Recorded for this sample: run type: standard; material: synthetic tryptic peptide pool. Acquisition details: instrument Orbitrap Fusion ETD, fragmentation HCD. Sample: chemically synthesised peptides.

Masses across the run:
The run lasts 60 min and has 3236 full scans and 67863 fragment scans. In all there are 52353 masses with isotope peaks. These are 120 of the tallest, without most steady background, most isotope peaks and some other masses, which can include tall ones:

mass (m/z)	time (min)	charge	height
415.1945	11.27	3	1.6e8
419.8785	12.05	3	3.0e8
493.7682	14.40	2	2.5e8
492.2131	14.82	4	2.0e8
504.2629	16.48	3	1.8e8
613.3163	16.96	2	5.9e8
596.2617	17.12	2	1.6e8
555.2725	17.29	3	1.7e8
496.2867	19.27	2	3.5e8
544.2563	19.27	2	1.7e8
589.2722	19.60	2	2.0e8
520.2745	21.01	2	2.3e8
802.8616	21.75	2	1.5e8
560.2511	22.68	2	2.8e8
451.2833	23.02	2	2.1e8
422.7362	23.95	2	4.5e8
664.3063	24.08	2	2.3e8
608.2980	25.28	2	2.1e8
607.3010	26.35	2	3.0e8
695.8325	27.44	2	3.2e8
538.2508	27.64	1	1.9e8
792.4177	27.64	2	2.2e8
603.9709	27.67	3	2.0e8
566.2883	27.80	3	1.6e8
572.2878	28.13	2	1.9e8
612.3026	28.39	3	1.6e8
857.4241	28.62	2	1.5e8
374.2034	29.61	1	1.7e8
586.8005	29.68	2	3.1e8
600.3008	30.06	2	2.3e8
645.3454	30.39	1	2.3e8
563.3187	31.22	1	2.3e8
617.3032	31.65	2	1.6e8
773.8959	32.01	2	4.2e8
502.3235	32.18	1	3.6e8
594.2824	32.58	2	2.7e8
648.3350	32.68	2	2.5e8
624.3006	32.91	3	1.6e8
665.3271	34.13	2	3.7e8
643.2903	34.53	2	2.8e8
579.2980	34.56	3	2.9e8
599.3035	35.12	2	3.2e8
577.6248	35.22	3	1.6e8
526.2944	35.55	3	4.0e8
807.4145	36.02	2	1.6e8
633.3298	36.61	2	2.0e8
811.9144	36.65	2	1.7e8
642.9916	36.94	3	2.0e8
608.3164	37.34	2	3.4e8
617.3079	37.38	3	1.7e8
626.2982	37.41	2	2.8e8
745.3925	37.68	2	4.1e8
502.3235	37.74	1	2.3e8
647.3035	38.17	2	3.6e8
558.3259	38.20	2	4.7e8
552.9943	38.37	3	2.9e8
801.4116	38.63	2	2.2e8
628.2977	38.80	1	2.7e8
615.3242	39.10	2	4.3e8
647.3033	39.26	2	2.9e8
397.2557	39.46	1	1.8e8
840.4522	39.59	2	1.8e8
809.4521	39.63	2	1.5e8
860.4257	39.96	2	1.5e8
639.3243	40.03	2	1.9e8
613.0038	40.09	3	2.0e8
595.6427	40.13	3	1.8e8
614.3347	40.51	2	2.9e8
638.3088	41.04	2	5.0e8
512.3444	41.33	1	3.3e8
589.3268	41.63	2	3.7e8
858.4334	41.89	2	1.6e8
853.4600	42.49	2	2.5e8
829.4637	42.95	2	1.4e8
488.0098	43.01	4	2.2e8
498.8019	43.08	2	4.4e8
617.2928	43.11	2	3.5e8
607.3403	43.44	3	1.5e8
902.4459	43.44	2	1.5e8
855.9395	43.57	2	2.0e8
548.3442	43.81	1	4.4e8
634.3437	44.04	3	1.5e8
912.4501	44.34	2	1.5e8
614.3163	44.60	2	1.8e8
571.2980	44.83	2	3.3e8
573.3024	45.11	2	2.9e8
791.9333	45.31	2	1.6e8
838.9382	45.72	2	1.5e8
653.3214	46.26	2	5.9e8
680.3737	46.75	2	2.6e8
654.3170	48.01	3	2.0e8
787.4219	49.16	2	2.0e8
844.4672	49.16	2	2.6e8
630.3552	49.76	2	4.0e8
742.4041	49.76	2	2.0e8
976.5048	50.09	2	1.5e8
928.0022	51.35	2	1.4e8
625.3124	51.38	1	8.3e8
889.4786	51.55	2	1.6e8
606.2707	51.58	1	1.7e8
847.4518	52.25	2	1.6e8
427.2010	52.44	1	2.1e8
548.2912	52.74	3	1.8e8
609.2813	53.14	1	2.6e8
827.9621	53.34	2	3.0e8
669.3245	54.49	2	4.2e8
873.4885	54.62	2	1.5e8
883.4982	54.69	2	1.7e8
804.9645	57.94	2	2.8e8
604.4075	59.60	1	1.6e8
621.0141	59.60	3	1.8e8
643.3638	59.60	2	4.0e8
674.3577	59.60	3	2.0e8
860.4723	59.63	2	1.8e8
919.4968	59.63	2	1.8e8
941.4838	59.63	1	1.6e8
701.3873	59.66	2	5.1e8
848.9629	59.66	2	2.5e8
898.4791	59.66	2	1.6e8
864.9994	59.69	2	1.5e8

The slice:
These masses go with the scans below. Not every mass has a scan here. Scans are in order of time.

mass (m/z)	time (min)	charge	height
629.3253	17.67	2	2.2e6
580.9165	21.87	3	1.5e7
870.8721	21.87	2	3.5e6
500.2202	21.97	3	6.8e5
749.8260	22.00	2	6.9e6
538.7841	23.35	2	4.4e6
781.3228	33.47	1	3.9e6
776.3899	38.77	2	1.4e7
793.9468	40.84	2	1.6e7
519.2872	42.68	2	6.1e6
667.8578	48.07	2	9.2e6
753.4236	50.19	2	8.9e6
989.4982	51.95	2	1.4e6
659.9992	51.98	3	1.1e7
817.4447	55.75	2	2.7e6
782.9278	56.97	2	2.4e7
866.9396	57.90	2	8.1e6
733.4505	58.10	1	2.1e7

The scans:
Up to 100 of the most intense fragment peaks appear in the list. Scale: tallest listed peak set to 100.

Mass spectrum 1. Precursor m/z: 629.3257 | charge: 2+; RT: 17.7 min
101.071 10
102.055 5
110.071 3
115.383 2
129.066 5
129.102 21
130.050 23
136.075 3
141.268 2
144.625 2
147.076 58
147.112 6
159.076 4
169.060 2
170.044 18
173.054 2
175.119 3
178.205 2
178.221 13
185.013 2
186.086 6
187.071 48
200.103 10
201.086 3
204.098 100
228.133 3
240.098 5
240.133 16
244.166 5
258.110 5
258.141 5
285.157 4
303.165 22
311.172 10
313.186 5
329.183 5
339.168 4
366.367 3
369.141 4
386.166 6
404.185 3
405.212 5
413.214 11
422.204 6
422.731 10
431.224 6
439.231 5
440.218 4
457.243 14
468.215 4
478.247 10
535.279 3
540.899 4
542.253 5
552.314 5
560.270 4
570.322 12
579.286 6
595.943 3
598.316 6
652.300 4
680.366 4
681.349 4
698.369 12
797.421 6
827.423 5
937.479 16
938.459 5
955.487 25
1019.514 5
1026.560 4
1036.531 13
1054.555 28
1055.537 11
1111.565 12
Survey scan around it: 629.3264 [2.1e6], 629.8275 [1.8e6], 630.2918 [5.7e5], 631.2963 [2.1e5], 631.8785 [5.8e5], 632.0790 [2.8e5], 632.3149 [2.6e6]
Proposed peptide: EKAQLQEQVGQ
Confidence in the match: confident, 99%
Matched peaks: 204.098 [y2], 147.076 [y1], 187.071 [y2-NH3], 1054.555 [b9], 955.487 [b8], 130.050 [y1-NH3], 303.165 [y3], 240.133 [b2-H2O], 937.479 [b8-H2O], 457.243 [b4], 1036.531 [b9-H2O], 1111.565 [b10], 698.369 [b6], 570.322 [b5], 413.214 [y4-H2O], 101.071 [immonium Q], 478.247 [b8++], 200.103 [internal-AQ], 311.172 [b3-H2O], 431.224 [y4], 186.086 [y2-H2O], 386.166 [internal-QEQ], 258.110 [internal-QE], 129.066 [y1-H2O], 938.459 [b8-NH3], 258.141 [b2], 439.231 [b4-H2O], 827.423 [b7], 552.314 [b5-H2O], 102.055 [a1], 542.253 [y5-H2O], 405.212 [b7-H2O++], 240.098 [internal-QE-H2O], 329.183 [b3], 313.186 [internal-AQL], 681.349 [b6-NH3], 440.218 [b4-NH3], 560.270 [y5], 680.366 [b6-H2O], 1026.560 [a9], 285.157 [y3-H2O], 228.133 [internal-QV]

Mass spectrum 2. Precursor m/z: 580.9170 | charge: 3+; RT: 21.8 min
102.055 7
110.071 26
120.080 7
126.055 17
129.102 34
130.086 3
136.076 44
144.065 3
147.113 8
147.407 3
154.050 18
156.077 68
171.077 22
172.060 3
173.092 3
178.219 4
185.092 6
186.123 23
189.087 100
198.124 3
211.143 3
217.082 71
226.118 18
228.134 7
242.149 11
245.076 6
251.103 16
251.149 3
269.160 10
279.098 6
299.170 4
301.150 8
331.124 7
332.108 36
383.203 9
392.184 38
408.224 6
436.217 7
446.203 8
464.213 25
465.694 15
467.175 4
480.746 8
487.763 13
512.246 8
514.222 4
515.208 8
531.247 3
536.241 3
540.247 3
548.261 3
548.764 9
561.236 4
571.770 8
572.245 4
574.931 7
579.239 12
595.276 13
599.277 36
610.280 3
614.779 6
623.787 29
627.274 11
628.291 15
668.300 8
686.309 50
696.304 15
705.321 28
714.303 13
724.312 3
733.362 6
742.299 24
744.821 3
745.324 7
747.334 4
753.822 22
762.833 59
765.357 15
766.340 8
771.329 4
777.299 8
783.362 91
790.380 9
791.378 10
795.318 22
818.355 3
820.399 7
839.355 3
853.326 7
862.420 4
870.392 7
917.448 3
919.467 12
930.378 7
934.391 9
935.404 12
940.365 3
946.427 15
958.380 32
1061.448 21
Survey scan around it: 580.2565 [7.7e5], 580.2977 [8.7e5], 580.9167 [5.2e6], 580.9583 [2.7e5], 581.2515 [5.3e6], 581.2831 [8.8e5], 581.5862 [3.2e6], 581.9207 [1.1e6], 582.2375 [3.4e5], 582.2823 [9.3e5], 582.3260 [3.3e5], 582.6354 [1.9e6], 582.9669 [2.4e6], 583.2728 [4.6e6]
Proposed peptide: SEDYGKDYPSSENLH
Confidence in the match: confident, 99%
Matched peaks: 189.087 [a2], 783.362 [y7], 217.082 [b2], 156.077 [y1], 762.833 [y13++], 686.309 [y6], 136.076 [immonium Y], 392.184 [y7++], 332.108 [b3], 599.277 [y5], 958.380 [b8], 623.787 [y11++], 705.321 [y12++], 110.071 [immonium H], 464.213 [internal-DYGK], 186.123 [internal-GK], 795.318 [b7], 753.822 [y13-H2O++], 1061.448 [y9], 251.103 [internal-DY-CO], 765.357 [y7-H2O], 628.291 [internal-PSSENL], 946.427 [y8], 595.276 [y10++], 269.160 [y2], 383.203 [y3], 777.299 [b7-H2O], 766.340 [y7-NH3], 668.300 [y6-H2O], 512.246 [y4], 301.150 [internal-GKD], 515.208 [internal-PSSEN], 331.124 [internal-SEN], 228.134 [internal-NL], 930.378 [a8], 102.055 [immonium E], 185.092 [internal-PS], 279.098 [internal-DY], 614.779 [y11-H2O++], 245.076 [internal-ED], 818.355 [y14-H2O++], 940.365 [b8-H2O], 251.149 [y2-H2O]

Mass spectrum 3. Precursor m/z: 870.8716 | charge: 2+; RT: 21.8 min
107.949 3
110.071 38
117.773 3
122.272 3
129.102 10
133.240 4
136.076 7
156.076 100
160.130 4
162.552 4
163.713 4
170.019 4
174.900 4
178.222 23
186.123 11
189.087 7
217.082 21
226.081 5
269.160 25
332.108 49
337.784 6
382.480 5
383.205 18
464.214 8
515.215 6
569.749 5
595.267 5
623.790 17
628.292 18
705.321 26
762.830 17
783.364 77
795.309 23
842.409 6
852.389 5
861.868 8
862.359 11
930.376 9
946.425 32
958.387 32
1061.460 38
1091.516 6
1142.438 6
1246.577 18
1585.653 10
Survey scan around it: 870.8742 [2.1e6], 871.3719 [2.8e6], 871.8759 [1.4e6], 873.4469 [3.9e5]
The same neutral mass as scan 2, in a different charge state and at about the same time. The peaks in common include that scan's y3, y7, y8, y9, y10++, y11++, y12++ and y13++.
Proposed peptide: SEDYGKDYPSSENLH
Confidence in the match: confident, 99%
Matched peaks: 156.076 [y1], 783.364 [y7], 332.108 [b3], 1061.460 [y9], 110.071 [immonium H], 958.387 [b8], 946.425 [y8], 705.321 [y12++], 269.160 [y2], 795.309 [b7], 217.082 [b2], 383.205 [y3], 1246.577 [y11], 628.292 [internal-PSSENL], 623.790 [y11++], 762.830 [y13++], 186.123 [internal-GK], 862.359 [prec-NH3++], 1585.653 [b14], 930.376 [a8], 464.214 [internal-DYGK], 861.868 [prec-H2O++], 189.087 [a2], 136.076 [immonium Y], 515.215 [internal-PSSEN], 1142.438 [b10], 595.267 [y10++]

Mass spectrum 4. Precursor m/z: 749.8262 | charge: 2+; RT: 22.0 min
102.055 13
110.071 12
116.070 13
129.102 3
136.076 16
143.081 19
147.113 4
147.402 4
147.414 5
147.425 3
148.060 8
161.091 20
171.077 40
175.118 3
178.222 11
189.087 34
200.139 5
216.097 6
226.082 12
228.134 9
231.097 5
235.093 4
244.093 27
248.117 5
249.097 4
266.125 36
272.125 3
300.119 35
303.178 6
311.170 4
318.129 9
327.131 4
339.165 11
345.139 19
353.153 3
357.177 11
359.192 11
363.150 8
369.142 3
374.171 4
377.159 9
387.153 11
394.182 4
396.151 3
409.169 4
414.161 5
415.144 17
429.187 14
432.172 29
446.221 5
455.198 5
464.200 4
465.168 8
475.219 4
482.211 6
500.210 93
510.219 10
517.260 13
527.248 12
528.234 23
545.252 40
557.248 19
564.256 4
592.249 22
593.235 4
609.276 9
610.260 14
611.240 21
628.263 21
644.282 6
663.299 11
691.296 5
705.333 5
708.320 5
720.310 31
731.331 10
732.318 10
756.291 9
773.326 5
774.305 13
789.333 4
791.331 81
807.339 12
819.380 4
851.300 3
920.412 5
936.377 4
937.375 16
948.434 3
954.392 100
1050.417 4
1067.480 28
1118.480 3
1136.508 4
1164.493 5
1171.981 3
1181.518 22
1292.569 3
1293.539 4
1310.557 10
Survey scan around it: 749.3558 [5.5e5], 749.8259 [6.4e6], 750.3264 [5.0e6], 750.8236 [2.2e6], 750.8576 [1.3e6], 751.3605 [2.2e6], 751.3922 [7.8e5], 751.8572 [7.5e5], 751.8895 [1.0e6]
Proposed peptide: STENLYYQHQSE
Confidence in the match: confident, 99%
Matched peaks: 954.392 [y7], 500.210 [y4], 791.331 [y6], 171.077 [b2-H2O], 545.252 [b5], 266.125 [internal-QH], 300.119 [b3-H2O], 189.087 [b2], 432.172 [b4], 1067.480 [y8], 244.093 [internal-EN], 528.234 [b5-NH3], 592.249 [internal-YYQH], 1181.518 [y9], 611.240 [y5-NH3], 628.263 [y5], 161.091 [a2], 345.139 [y3-H2O], 557.248 [internal-YQHQ], 415.144 [b4-NH3], 136.076 [immonium Y], 937.375 [y7-NH3], 610.260 [y5-H2O], 429.187 [internal-YQH], 517.260 [a5], 774.305 [y6-NH3], 102.055 [immonium E], 226.082 [internal-EN-H2O], 527.248 [b5-H2O], 110.071 [immonium H], 357.177 [internal-ENL], 339.165 [internal-ENL-H2O], 1310.557 [y10], 228.134 [internal-NL], 318.129 [b3], 363.150 [y3], 148.060 [y1], 216.097 [internal-QS], 773.326 [y6-H2O], 1164.493 [y9-NH3], 708.320 [b6], 200.139 [internal-NL-CO], 414.161 [b4-H2O], 691.296 [b6-NH3], 231.097 [internal-TE], 455.198 [internal-YYQ], 936.377 [y7-H2O], 394.182 [internal-QHQ], 1293.539 [y10-NH3], 327.131 [internal-YY], 1136.508 [b9], 235.093 [y2], 1118.480 [b9-H2O], 353.153 [internal-HQS]

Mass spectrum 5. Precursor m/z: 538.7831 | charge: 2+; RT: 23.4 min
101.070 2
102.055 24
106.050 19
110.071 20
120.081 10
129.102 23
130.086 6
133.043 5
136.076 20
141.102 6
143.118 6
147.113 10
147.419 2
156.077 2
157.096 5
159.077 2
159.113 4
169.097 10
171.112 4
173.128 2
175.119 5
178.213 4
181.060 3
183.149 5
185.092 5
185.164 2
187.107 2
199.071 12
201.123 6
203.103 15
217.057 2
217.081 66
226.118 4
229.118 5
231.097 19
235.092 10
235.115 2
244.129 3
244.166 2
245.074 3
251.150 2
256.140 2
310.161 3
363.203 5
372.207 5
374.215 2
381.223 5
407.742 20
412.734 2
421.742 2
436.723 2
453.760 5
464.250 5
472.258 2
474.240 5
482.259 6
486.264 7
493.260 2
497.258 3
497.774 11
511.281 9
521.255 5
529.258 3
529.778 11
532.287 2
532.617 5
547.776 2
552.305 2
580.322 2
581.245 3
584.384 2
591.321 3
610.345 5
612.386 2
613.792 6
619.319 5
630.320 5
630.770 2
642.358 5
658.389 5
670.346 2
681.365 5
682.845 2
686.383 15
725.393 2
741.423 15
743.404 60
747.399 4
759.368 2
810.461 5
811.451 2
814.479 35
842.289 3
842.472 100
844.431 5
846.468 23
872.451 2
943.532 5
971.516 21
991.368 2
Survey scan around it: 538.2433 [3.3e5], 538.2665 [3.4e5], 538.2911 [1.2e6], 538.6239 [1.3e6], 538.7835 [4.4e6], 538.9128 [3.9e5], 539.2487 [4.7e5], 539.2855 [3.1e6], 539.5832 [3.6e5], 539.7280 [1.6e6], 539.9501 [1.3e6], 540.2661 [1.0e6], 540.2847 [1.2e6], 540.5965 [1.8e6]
Proposed peptide: TEVRSLGVES
Confidence in the match: confident, 99%
Matched peaks: 842.472 [b8], 217.081 [y2-H2O], 743.404 [b7], 814.479 [a8], 102.055 [immonium E], 129.102 [internal-GV-CO], 846.468 [y8], 971.516 [b9], 106.050 [y1], 231.097 [b2], 686.383 [b6], 203.103 [a2], 529.778 [prec-H2O++], 235.092 [y2], 486.264 [b4], 143.118 [internal-LG-CO], 201.123 [internal-SL], 157.096 [internal-GV], 372.207 [b7++], 363.203 [b7-H2O++], 229.118 [internal-EV], 658.389 [a6], 943.532 [a9], 747.399 [y7], 171.112 [internal-LG], 173.128 [internal-SL-CO], 725.393 [b7-H2O], 472.258 [internal-EVRS], 421.742 [b8++], 412.734 [b8-H2O++]

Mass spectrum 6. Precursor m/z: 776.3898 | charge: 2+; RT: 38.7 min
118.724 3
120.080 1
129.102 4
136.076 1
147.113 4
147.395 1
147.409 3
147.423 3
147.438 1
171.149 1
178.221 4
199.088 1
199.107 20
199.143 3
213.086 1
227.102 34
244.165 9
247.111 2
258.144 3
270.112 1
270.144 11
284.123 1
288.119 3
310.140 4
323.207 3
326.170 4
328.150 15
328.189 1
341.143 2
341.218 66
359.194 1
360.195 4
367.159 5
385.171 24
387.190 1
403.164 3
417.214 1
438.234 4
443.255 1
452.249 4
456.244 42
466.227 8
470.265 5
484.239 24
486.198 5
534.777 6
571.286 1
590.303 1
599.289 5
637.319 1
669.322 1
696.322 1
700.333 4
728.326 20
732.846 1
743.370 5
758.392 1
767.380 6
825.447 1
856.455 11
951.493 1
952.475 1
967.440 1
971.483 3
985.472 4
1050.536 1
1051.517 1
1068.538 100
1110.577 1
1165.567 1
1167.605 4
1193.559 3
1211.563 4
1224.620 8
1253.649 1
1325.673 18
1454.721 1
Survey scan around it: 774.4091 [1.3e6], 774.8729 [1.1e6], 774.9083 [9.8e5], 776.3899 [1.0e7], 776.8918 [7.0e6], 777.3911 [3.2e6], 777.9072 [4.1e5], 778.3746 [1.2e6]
Proposed peptide: PETGVPDLC[Carbamidomethyl]LEPPK
Confidence in the match: confident, 99%
Matched peaks: 1068.538 [y9], 341.218 [y3], 456.244 [a5], 227.102 [b2], 385.171 [b4], 484.239 [b5], 728.326 [internal-PDLC[Carbamidomethyl]LE], 199.107 [a2], 1325.673 [y12], 328.150 [b3], 856.455 [y7], 244.165 [y2], 1224.620 [y11], 466.227 [b5-H2O], 534.777 [y9++], 767.380 [prec-H2O++], 486.198 [internal-PDLC[Carbamidomethyl]], 367.159 [b4-H2O], 599.289 [internal-PDLC[Carbamidomethyl]L], 743.370 [y6], 470.265 [y4], 1167.605 [y10], 147.113 [y1], 129.102 [y1-H2O], 310.140 [b3-H2O], 1211.563 [b11], 452.249 [y4-H2O], 326.170 [internal-PDL], 323.207 [y3-H2O], 258.144 [internal-TGV], 1193.559 [b11-H2O], 971.483 [y8], 288.119 [internal-ETG], 403.164 [internal-C[Carbamidomethyl]LE], 1454.721 [y13], 1050.536 [y9-H2O], 270.112 [internal-ETG-H2O], 213.086 [internal-PD], 1051.517 [y9-NH3], 387.190 [internal-ETGV], 696.322 [b7]

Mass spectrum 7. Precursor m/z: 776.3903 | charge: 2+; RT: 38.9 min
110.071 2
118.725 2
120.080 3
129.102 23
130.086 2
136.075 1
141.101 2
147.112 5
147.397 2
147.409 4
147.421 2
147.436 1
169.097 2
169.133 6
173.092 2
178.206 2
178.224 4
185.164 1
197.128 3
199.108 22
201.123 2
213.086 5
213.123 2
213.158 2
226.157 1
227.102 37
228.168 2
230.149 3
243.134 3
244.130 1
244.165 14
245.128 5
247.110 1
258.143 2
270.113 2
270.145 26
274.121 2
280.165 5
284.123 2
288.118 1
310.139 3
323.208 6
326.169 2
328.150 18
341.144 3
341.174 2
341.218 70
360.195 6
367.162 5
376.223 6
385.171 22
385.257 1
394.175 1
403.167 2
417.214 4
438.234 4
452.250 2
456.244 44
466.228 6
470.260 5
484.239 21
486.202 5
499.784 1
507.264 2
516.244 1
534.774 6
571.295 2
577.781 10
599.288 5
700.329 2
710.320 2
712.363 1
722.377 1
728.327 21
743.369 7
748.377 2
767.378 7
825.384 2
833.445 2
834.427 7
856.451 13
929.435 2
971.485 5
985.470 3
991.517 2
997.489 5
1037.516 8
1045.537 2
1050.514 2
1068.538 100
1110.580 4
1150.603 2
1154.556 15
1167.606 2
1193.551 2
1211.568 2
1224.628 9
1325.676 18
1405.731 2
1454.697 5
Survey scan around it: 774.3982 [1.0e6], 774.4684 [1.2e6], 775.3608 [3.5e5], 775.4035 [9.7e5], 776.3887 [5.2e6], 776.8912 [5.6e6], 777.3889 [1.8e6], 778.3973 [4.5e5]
Same precursor as scan 6 and at about the same time. Shared peaks include scan 6's y6, y7, y8, y9, y9++, y10, y11 and y12.
Proposed peptide: PETGVPDLC[Carbamidomethyl]LEPPK
Confidence in the match: confident, 99%
Matched peaks: 1068.538 [y9], 341.218 [y3], 456.244 [a5], 227.102 [b2], 129.102 [y1-H2O], 385.171 [b4], 199.108 [a2], 484.239 [b5], 728.327 [internal-PDLC[Carbamidomethyl]LE], 1325.676 [y12], 328.150 [b3], 244.165 [y2], 856.451 [y7], 1224.628 [y11], 767.378 [prec-H2O++], 743.369 [y6], 169.133 [internal-VP-CO], 466.228 [b5-H2O], 534.774 [y9++], 323.208 [y3-H2O], 367.162 [b4-H2O], 486.202 [internal-PDLC[Carbamidomethyl]], 213.086 [internal-PD], 470.260 [y4], 599.288 [internal-PDLC[Carbamidomethyl]L], 147.112 [y1], 971.485 [y8], 310.139 [b3-H2O], 243.134 [internal-LE], 197.128 [internal-VP], 258.143 [internal-TGV], 452.250 [y4-H2O], 270.113 [internal-ETG-H2O], 130.086 [y1-NH3], 1193.551 [b11-H2O], 326.169 [internal-PDL], 1167.606 [y10], 403.167 [internal-C[Carbamidomethyl]LE], 1211.568 [b11], 274.121 [internal-LC[Carbamidomethyl]], 288.118 [internal-ETG], 516.244 [internal-LC[Carbamidomethyl]LE], 226.157 [y2-H2O]

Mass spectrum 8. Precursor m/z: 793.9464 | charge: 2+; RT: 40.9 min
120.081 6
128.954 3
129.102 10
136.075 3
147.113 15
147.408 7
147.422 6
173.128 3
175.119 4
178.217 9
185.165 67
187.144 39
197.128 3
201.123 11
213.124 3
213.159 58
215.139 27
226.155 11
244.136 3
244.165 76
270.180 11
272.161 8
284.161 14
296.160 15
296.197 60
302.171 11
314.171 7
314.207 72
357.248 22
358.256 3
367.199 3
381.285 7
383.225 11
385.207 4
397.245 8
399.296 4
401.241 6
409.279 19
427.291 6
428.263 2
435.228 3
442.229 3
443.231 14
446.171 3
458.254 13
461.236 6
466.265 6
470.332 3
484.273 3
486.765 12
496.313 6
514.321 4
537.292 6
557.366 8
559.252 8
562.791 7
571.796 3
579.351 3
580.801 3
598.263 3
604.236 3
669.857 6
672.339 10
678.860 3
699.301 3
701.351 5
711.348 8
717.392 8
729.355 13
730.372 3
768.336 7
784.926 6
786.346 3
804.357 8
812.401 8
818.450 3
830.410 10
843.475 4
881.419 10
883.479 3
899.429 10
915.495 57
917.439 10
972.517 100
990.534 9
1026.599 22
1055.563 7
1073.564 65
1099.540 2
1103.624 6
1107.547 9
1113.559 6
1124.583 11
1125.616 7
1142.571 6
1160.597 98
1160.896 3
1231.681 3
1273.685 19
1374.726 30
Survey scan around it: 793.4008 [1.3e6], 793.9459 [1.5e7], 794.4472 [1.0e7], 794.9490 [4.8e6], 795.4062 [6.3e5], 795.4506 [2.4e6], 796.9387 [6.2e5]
Proposed peptide: LVTLSTGPTC[Carbamidomethyl]SILPK
Confidence in the match: confident, 99%
Matched peaks: 972.517 [y9], 1160.597 [y11], 244.165 [y2], 314.207 [b3], 185.165 [a2], 1073.564 [y10], 296.197 [b3-H2O], 213.159 [b2], 915.495 [y8], 187.144 [internal-TL-CO], 1374.726 [y13], 215.139 [internal-TL], 357.248 [y3], 1273.685 [y12], 409.279 [b4-H2O], 147.113 [y1], 284.161 [internal-TLS-H2O], 458.254 [y8++], 486.765 [y9++], 302.171 [internal-TLS], 201.123 [internal-VT], 226.155 [y2-H2O], 129.102 [y1-H2O], 672.339 [internal-PTC[Carbamidomethyl]SIL], 717.392 [y6], 557.366 [y5], 559.252 [internal-PTC[Carbamidomethyl]SI], 1055.563 [y10-H2O], 496.313 [b5-H2O], 427.291 [b4], 401.241 [internal-VTLS], 399.296 [a4], 514.321 [b5], 580.801 [y11++], 173.128 [internal-VT-CO], 571.796 [y11-H2O++], 818.450 [y7], 678.860 [y13-H2O++], 197.128 [internal-TL-H2O], 446.171 [internal-PTC[Carbamidomethyl]S], 358.256 [y3 isotope], 470.332 [y4], 1099.540 [b11-H2O]

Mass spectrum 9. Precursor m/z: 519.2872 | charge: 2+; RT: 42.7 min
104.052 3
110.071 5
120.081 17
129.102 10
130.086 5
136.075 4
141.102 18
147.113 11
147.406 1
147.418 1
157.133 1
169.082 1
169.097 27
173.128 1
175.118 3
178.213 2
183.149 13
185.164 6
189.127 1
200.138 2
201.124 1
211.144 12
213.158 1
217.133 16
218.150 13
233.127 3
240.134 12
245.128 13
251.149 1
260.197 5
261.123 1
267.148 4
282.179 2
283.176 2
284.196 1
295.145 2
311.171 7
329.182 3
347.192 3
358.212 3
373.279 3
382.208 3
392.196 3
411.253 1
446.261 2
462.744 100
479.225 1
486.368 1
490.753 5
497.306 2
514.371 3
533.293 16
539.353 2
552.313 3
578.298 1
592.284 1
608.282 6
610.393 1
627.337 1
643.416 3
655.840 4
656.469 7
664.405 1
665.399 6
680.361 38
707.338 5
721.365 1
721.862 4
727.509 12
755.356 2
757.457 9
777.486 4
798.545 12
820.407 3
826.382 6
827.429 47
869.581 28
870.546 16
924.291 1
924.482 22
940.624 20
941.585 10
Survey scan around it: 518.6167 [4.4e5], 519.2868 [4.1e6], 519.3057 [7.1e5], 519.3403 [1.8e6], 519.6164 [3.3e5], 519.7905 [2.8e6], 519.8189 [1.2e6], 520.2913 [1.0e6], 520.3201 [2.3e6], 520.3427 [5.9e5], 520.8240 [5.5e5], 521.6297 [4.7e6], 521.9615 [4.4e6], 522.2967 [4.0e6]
Proposed peptide: LPFFSVEAK
Confidence in the match: confident, 99%
Matched peaks: 462.744 [y8++], 827.429 [y7], 680.361 [y6], 924.482 [y8], 120.081 [immonium F], 217.133 [internal-PF-CO], 533.293 [y5], 183.149 [a2], 245.128 [internal-PF], 218.150 [y2], 211.144 [b2], 147.113 [y1], 129.102 [y1-H2O], 707.338 [internal-PFFSVE], 130.086 [y1-NH3], 267.148 [y5++], 358.212 [b3], 392.196 [internal-PFF], 347.192 [y3], 329.182 [y3-H2O], 446.261 [y4], 200.138 [y2-H2O], 295.145 [internal-FF], 201.124 [y2-NH3], 578.298 [internal-PFFSV], 479.225 [internal-PFFS]

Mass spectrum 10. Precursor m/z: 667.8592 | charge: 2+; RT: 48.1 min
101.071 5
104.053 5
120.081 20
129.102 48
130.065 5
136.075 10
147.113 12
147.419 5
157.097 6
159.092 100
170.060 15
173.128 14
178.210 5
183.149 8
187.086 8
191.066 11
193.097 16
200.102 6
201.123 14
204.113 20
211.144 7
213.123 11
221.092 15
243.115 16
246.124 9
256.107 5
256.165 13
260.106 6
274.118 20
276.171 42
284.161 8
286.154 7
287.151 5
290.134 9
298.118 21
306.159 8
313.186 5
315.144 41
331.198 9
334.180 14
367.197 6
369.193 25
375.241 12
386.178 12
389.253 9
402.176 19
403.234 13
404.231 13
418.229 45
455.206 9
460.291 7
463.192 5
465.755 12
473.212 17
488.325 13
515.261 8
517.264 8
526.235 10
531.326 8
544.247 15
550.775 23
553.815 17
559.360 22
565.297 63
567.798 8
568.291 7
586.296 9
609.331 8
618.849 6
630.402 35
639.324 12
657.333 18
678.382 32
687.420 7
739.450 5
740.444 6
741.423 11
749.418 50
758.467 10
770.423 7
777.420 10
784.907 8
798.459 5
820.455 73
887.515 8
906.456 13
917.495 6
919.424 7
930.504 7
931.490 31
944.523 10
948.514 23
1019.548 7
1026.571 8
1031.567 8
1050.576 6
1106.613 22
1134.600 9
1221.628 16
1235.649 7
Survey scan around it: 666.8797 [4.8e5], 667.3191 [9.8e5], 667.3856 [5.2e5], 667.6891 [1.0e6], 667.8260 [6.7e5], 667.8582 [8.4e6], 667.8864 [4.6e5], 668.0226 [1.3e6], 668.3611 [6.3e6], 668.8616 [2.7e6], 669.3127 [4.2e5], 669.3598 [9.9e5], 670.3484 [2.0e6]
Proposed peptide: ISWQAAIFKVGD
Confidence in the match: confident, 99%
Matched peaks: 159.092 [immonium W], 820.455 [y8], 565.297 [y5], 749.418 [y7], 129.102 [internal-VG-CO], 418.229 [y4], 276.171 [internal-FK], 315.144 [internal-WQ], 678.382 [y6], 931.490 [y9-NH3], 369.193 [b3-H2O], 948.514 [y9], 274.118 [internal-SW], 120.081 [immonium F], 402.176 [internal-SWQ], 657.333 [b6], 473.212 [internal-SWQA], 1221.628 [y11], 201.123 [b2], 173.128 [a2], 256.165 [internal-AAI], 403.234 [internal-AAIF], 488.325 [internal-IFKV], 639.324 [b6-H2O], 386.178 [internal-WQA], 465.755 [y9-H2O++], 375.241 [internal-FKV], 191.066 [y2], 1134.600 [y10], 290.134 [y3], 586.296 [b5], 246.124 [internal-SW-CO], 389.253 [internal-IFK], 567.798 [y10++], 515.261 [b4], 460.291 [internal-AIFK], 568.291 [b5-H2O], 930.504 [y9-H2O], 770.423 [b7], 200.102 [internal-QA], 157.097 [internal-VG], 917.495 [b8], 287.151 [internal-WQ-CO], 256.107 [internal-SW-H2O], 101.071 [immonium Q]

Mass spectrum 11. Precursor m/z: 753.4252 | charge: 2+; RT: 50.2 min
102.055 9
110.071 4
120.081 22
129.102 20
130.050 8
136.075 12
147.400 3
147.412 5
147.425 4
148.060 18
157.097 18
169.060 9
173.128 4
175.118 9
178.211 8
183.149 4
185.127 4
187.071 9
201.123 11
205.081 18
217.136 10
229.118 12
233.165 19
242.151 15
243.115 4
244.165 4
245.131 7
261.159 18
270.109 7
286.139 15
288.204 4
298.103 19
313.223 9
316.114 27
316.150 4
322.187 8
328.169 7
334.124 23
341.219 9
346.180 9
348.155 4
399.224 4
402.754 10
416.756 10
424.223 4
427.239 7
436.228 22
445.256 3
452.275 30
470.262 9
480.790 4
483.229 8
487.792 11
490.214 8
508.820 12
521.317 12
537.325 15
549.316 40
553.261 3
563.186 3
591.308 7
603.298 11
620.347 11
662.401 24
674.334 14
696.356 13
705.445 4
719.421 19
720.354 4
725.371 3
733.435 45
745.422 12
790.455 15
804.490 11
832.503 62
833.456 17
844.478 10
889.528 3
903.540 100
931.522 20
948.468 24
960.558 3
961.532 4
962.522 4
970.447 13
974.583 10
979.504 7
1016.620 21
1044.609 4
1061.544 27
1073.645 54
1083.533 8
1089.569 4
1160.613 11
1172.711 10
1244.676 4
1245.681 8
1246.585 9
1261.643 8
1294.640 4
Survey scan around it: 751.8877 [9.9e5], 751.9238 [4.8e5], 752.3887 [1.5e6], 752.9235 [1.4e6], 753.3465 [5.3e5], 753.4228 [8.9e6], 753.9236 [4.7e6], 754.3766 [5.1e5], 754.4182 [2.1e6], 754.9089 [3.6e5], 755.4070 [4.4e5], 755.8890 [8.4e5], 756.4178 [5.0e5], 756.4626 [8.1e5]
Proposed peptide: IAHNIIAVALGVEGE
Confidence in the match: fairly confident, 90%
Matched peaks: 903.540 [b9], 832.503 [b8], 1073.645 [b11], 733.435 [b7], 549.316 [b5], 452.275 [b9++], 316.114 [y3-H2O], 662.401 [b6], 334.124 [y3], 436.228 [b4], 1016.620 [b10], 129.102 [internal-GV-CO], 148.060 [y1], 157.097 [internal-GV], 205.081 [y2], 286.139 [internal-GVE], 537.325 [b11++], 242.151 [internal-AVA], 674.334 [y7], 521.317 [a5], 229.118 [internal-VE], 508.820 [b10++], 201.123 [internal-VE-CO], 603.298 [y6], 416.756 [b8++], 1172.711 [b12], 102.055 [immonium E], 187.071 [y2-H2O], 341.219 [internal-NII], 322.187 [b3], 130.050 [y1-H2O], 490.214 [y5], 110.071 [immonium H], 399.224 [internal-LGVE], 705.445 [a7], 185.127 [b2]

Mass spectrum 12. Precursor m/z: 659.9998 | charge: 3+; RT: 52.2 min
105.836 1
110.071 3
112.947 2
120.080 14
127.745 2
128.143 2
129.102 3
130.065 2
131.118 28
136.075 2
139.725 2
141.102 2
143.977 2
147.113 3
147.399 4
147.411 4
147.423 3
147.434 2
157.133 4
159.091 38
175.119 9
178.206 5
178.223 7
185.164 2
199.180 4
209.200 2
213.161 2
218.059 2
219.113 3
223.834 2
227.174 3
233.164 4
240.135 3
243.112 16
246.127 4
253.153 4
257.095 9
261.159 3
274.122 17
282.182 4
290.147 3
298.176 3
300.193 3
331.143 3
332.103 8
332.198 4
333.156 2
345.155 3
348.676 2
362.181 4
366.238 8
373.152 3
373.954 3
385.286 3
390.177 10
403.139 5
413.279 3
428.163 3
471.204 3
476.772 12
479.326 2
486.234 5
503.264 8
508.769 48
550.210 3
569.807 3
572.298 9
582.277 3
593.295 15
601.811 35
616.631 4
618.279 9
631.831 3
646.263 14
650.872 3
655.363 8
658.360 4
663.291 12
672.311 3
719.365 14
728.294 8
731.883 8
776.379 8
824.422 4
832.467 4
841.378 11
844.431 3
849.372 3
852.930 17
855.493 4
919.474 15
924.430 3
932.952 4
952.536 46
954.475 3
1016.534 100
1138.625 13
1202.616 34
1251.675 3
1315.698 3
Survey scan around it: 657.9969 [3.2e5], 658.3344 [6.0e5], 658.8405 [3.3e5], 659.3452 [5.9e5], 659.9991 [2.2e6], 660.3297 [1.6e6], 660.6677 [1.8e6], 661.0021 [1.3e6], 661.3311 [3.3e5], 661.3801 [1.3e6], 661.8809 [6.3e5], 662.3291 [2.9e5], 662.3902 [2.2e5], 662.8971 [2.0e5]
Proposed peptide: LC[Carbamidomethyl]GNAFIWPSLFHM[Oxidation]LR
Confidence in the match: confident, 99%
Matched peaks: 1016.534 [y8], 508.769 [y8++], 952.536 [y8-CH4SO], 159.091 [immonium W], 601.811 [y9++], 1202.616 [y9], 274.122 [b2], 852.930 [y14++], 243.112 [internal-GNA], 593.295 [y9-NH3++], 919.474 [y7], 646.263 [b6-NH3], 719.365 [y5], 120.080 [immonium F], 1138.625 [y9-CH4SO], 476.772 [y8-CH4SO++], 663.291 [b6], 390.177 [internal-GNAF], 572.298 [y4], 175.119 [y1], 731.883 [y11++], 332.103 [internal-C[Carbamidomethyl]GN], 655.363 [y5-CH4SO], 776.379 [b7], 403.139 [internal-C[Carbamidomethyl]GNA], 246.127 [a2], 824.422 [y13++], 932.952 [y15++], 332.198 [internal-AFI], 658.360 [y10++], 233.164 [internal-FI-CO], 855.493 [y7-CH4SO], 219.113 [internal-AF], 1315.698 [y10], 569.807 [y9-CH4SO++], 261.159 [internal-FI], 331.143 [b3], 298.176 [internal-PSL], 844.431 [y14-NH3++], 428.163 [b4-NH3], 924.430 [y15-NH3++], 110.071 [immonium H], 333.156 [internal-NAF], 218.059 [internal-C[Carbamidomethyl]G]

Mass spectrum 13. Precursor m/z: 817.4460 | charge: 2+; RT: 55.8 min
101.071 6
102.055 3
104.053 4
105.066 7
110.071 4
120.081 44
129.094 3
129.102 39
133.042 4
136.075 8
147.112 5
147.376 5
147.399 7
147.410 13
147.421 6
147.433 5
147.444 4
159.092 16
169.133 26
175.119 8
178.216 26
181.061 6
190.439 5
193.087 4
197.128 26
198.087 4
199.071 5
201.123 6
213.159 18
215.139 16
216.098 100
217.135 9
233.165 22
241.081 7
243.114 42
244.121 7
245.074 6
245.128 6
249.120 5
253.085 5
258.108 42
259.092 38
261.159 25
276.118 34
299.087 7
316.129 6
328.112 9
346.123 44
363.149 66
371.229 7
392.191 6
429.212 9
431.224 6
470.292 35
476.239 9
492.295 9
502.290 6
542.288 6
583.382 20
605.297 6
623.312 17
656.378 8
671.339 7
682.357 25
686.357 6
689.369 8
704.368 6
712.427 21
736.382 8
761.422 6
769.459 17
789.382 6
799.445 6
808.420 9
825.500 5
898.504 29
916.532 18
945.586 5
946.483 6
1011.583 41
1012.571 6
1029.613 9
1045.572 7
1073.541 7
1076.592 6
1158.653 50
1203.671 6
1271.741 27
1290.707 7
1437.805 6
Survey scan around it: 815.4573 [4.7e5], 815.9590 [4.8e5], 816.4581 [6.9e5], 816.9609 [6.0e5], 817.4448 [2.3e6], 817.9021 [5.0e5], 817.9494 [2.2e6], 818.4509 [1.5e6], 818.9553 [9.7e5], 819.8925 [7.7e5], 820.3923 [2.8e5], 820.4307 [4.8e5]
Proposed peptide: IEKVLEWLFISQE
Confidence in the match: confident, 99%
Matched peaks: 216.098 [internal-SQ], 363.149 [y3], 1158.653 [b9], 120.081 [immonium F], 346.123 [y3-NH3], 258.108 [y2-H2O], 1011.583 [b8], 259.092 [y2-NH3], 470.292 [b4], 276.118 [y2], 898.504 [b7], 1271.741 [b10], 261.159 [internal-LF], 233.165 [internal-LF-CO], 712.427 [b6], 583.382 [b5], 213.159 [internal-VL], 623.312 [y5], 215.139 [a2], 159.092 [immonium W], 429.212 [internal-LEW], 476.239 [y4], 808.420 [prec-H2O++], 736.382 [y6], 371.229 [b3], 1012.571 [b8 isotope], 316.129 [internal-EW], 605.297 [y5-H2O], 201.123 [internal-IS], 101.071 [immonium Q], 198.087 [internal-SQ-H2O], 102.055 [immonium E]

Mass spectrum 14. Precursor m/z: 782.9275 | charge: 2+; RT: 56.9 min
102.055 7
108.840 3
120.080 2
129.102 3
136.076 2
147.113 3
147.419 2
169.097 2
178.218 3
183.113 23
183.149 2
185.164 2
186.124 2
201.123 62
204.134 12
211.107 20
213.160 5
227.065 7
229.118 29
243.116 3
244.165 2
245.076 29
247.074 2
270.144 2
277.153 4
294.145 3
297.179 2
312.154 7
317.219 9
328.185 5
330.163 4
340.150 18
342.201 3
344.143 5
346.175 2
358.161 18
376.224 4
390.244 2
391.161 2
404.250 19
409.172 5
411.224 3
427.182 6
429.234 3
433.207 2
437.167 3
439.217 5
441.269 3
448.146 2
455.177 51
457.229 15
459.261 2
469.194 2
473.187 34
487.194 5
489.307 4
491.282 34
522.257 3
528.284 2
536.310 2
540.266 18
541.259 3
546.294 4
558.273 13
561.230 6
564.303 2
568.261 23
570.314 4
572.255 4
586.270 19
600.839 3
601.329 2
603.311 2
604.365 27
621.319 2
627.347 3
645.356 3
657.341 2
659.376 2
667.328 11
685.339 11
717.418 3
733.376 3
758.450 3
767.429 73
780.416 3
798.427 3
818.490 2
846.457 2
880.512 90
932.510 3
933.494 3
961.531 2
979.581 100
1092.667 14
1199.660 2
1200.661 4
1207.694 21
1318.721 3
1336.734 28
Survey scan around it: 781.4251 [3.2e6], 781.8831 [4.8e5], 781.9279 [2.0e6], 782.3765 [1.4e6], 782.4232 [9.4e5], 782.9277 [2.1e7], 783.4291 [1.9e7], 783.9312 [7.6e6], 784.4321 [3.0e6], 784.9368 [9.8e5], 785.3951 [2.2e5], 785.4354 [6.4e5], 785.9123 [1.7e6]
Proposed peptide: EVEDIVIYLSSLGK
Confidence in the match: confident, 99%
Matched peaks: 979.581 [y9], 880.512 [y8], 767.429 [y7], 201.123 [a2], 455.177 [b4-H2O], 491.282 [y5], 473.187 [b4], 245.076 [internal-ED], 229.118 [b2], 1336.734 [y12], 604.365 [y6], 568.261 [b5-H2O], 1207.694 [y11], 211.107 [b2-H2O], 404.250 [y4], 586.270 [b5], 358.161 [b3], 340.150 [b3-H2O], 457.229 [internal-VEDI], 1092.667 [y10], 558.273 [a5], 204.134 [y2], 667.328 [b6-H2O], 685.339 [b6], 317.219 [y3], 102.055 [a1], 227.065 [internal-ED-H2O], 213.160 [internal-IV], 344.143 [internal-VED], 328.185 [internal-DIV], 376.224 [internal-VIY], 277.153 [internal-IY], 489.307 [internal-IVIY], 330.163 [a3], 147.113 [y1], 798.427 [b7], 129.102 [y1-H2O], 441.269 [internal-DIVI], 780.416 [b7-H2O], 1318.721 [y12-H2O], 185.164 [internal-IV-CO], 390.244 [internal-IYL], 186.124 [y2-H2O], 657.341 [a6], 136.076 [immonium Y]

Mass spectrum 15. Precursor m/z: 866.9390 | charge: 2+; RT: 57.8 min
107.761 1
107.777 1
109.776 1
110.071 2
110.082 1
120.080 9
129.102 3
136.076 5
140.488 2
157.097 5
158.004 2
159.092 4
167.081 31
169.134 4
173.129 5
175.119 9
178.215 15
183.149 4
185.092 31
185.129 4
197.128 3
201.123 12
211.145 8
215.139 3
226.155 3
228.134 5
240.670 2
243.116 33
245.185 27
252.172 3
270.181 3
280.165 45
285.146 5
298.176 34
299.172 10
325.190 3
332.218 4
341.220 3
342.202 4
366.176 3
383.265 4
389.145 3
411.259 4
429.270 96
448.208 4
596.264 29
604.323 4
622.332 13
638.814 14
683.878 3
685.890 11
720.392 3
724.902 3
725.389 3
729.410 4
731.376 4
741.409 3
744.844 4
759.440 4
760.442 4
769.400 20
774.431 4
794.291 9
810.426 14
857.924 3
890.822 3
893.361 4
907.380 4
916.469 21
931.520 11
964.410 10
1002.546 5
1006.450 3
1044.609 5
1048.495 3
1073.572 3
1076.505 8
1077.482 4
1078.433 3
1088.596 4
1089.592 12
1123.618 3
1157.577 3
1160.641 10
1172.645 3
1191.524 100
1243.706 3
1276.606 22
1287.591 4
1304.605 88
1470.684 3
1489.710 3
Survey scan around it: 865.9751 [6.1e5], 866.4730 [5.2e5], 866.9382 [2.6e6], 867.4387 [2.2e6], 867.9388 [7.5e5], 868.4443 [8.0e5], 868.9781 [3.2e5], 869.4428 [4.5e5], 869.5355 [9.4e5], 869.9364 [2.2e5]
Proposed peptide: LNAVSHFFC[Carbamidomethyl]DIPSLL
Confidence in the match: confident, 99%
Matched peaks: 1191.524 [b10], 429.270 [y4], 1304.605 [b11], 280.165 [internal-IPS-H2O], 298.176 [internal-IPS], 167.081 [internal-PS-H2O], 185.092 [internal-PS], 596.264 [b10++], 245.185 [y2], 1276.606 [a11], 916.469 [b8], 769.400 [b7], 622.332 [b6], 201.123 [internal-SL], 299.172 [b3], 120.080 [immonium F], 211.145 [internal-IP], 1076.505 [b9], 157.097 [internal-PS-CO], 173.129 [internal-SL-CO], 228.134 [b2], 604.323 [b6-H2O], 332.218 [y3], 183.149 [internal-IP-CO], 411.259 [y4-H2O], 1287.591 [b11-NH3], 744.844 [b13++], 1048.495 [a9], 741.409 [a7], 1470.684 [b13-H2O], 389.145 [internal-C[Carbamidomethyl]DI], 110.071 [immonium H]

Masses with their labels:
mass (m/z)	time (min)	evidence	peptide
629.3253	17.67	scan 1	EKAQLQEQVGQ
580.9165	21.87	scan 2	SEDYGKDYPSSENLH
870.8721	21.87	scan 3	SEDYGKDYPSSENLH
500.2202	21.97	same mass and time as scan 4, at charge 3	STENLYYQHQSE
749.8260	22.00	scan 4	STENLYYQHQSE
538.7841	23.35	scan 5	TEVRSLGVES
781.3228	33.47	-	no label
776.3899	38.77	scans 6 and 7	PETGVPDLC[Carbamidomethyl]LEPPK
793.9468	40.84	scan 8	LVTLSTGPTC[Carbamidomethyl]SILPK
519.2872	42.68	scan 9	LPFFSVEAK
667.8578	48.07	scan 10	ISWQAAIFKVGD
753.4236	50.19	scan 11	IAHNIIAVALGVEGE
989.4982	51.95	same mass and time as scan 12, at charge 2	LC[Carbamidomethyl]GNAFIWPSLFHM[Oxidation]LR
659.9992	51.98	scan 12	LC[Carbamidomethyl]GNAFIWPSLFHM[Oxidation]LR
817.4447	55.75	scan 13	IEKVLEWLFISQE
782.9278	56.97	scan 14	EVEDIVIYLSSLGK
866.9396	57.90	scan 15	LNAVSHFFC[Carbamidomethyl]DIPSLL
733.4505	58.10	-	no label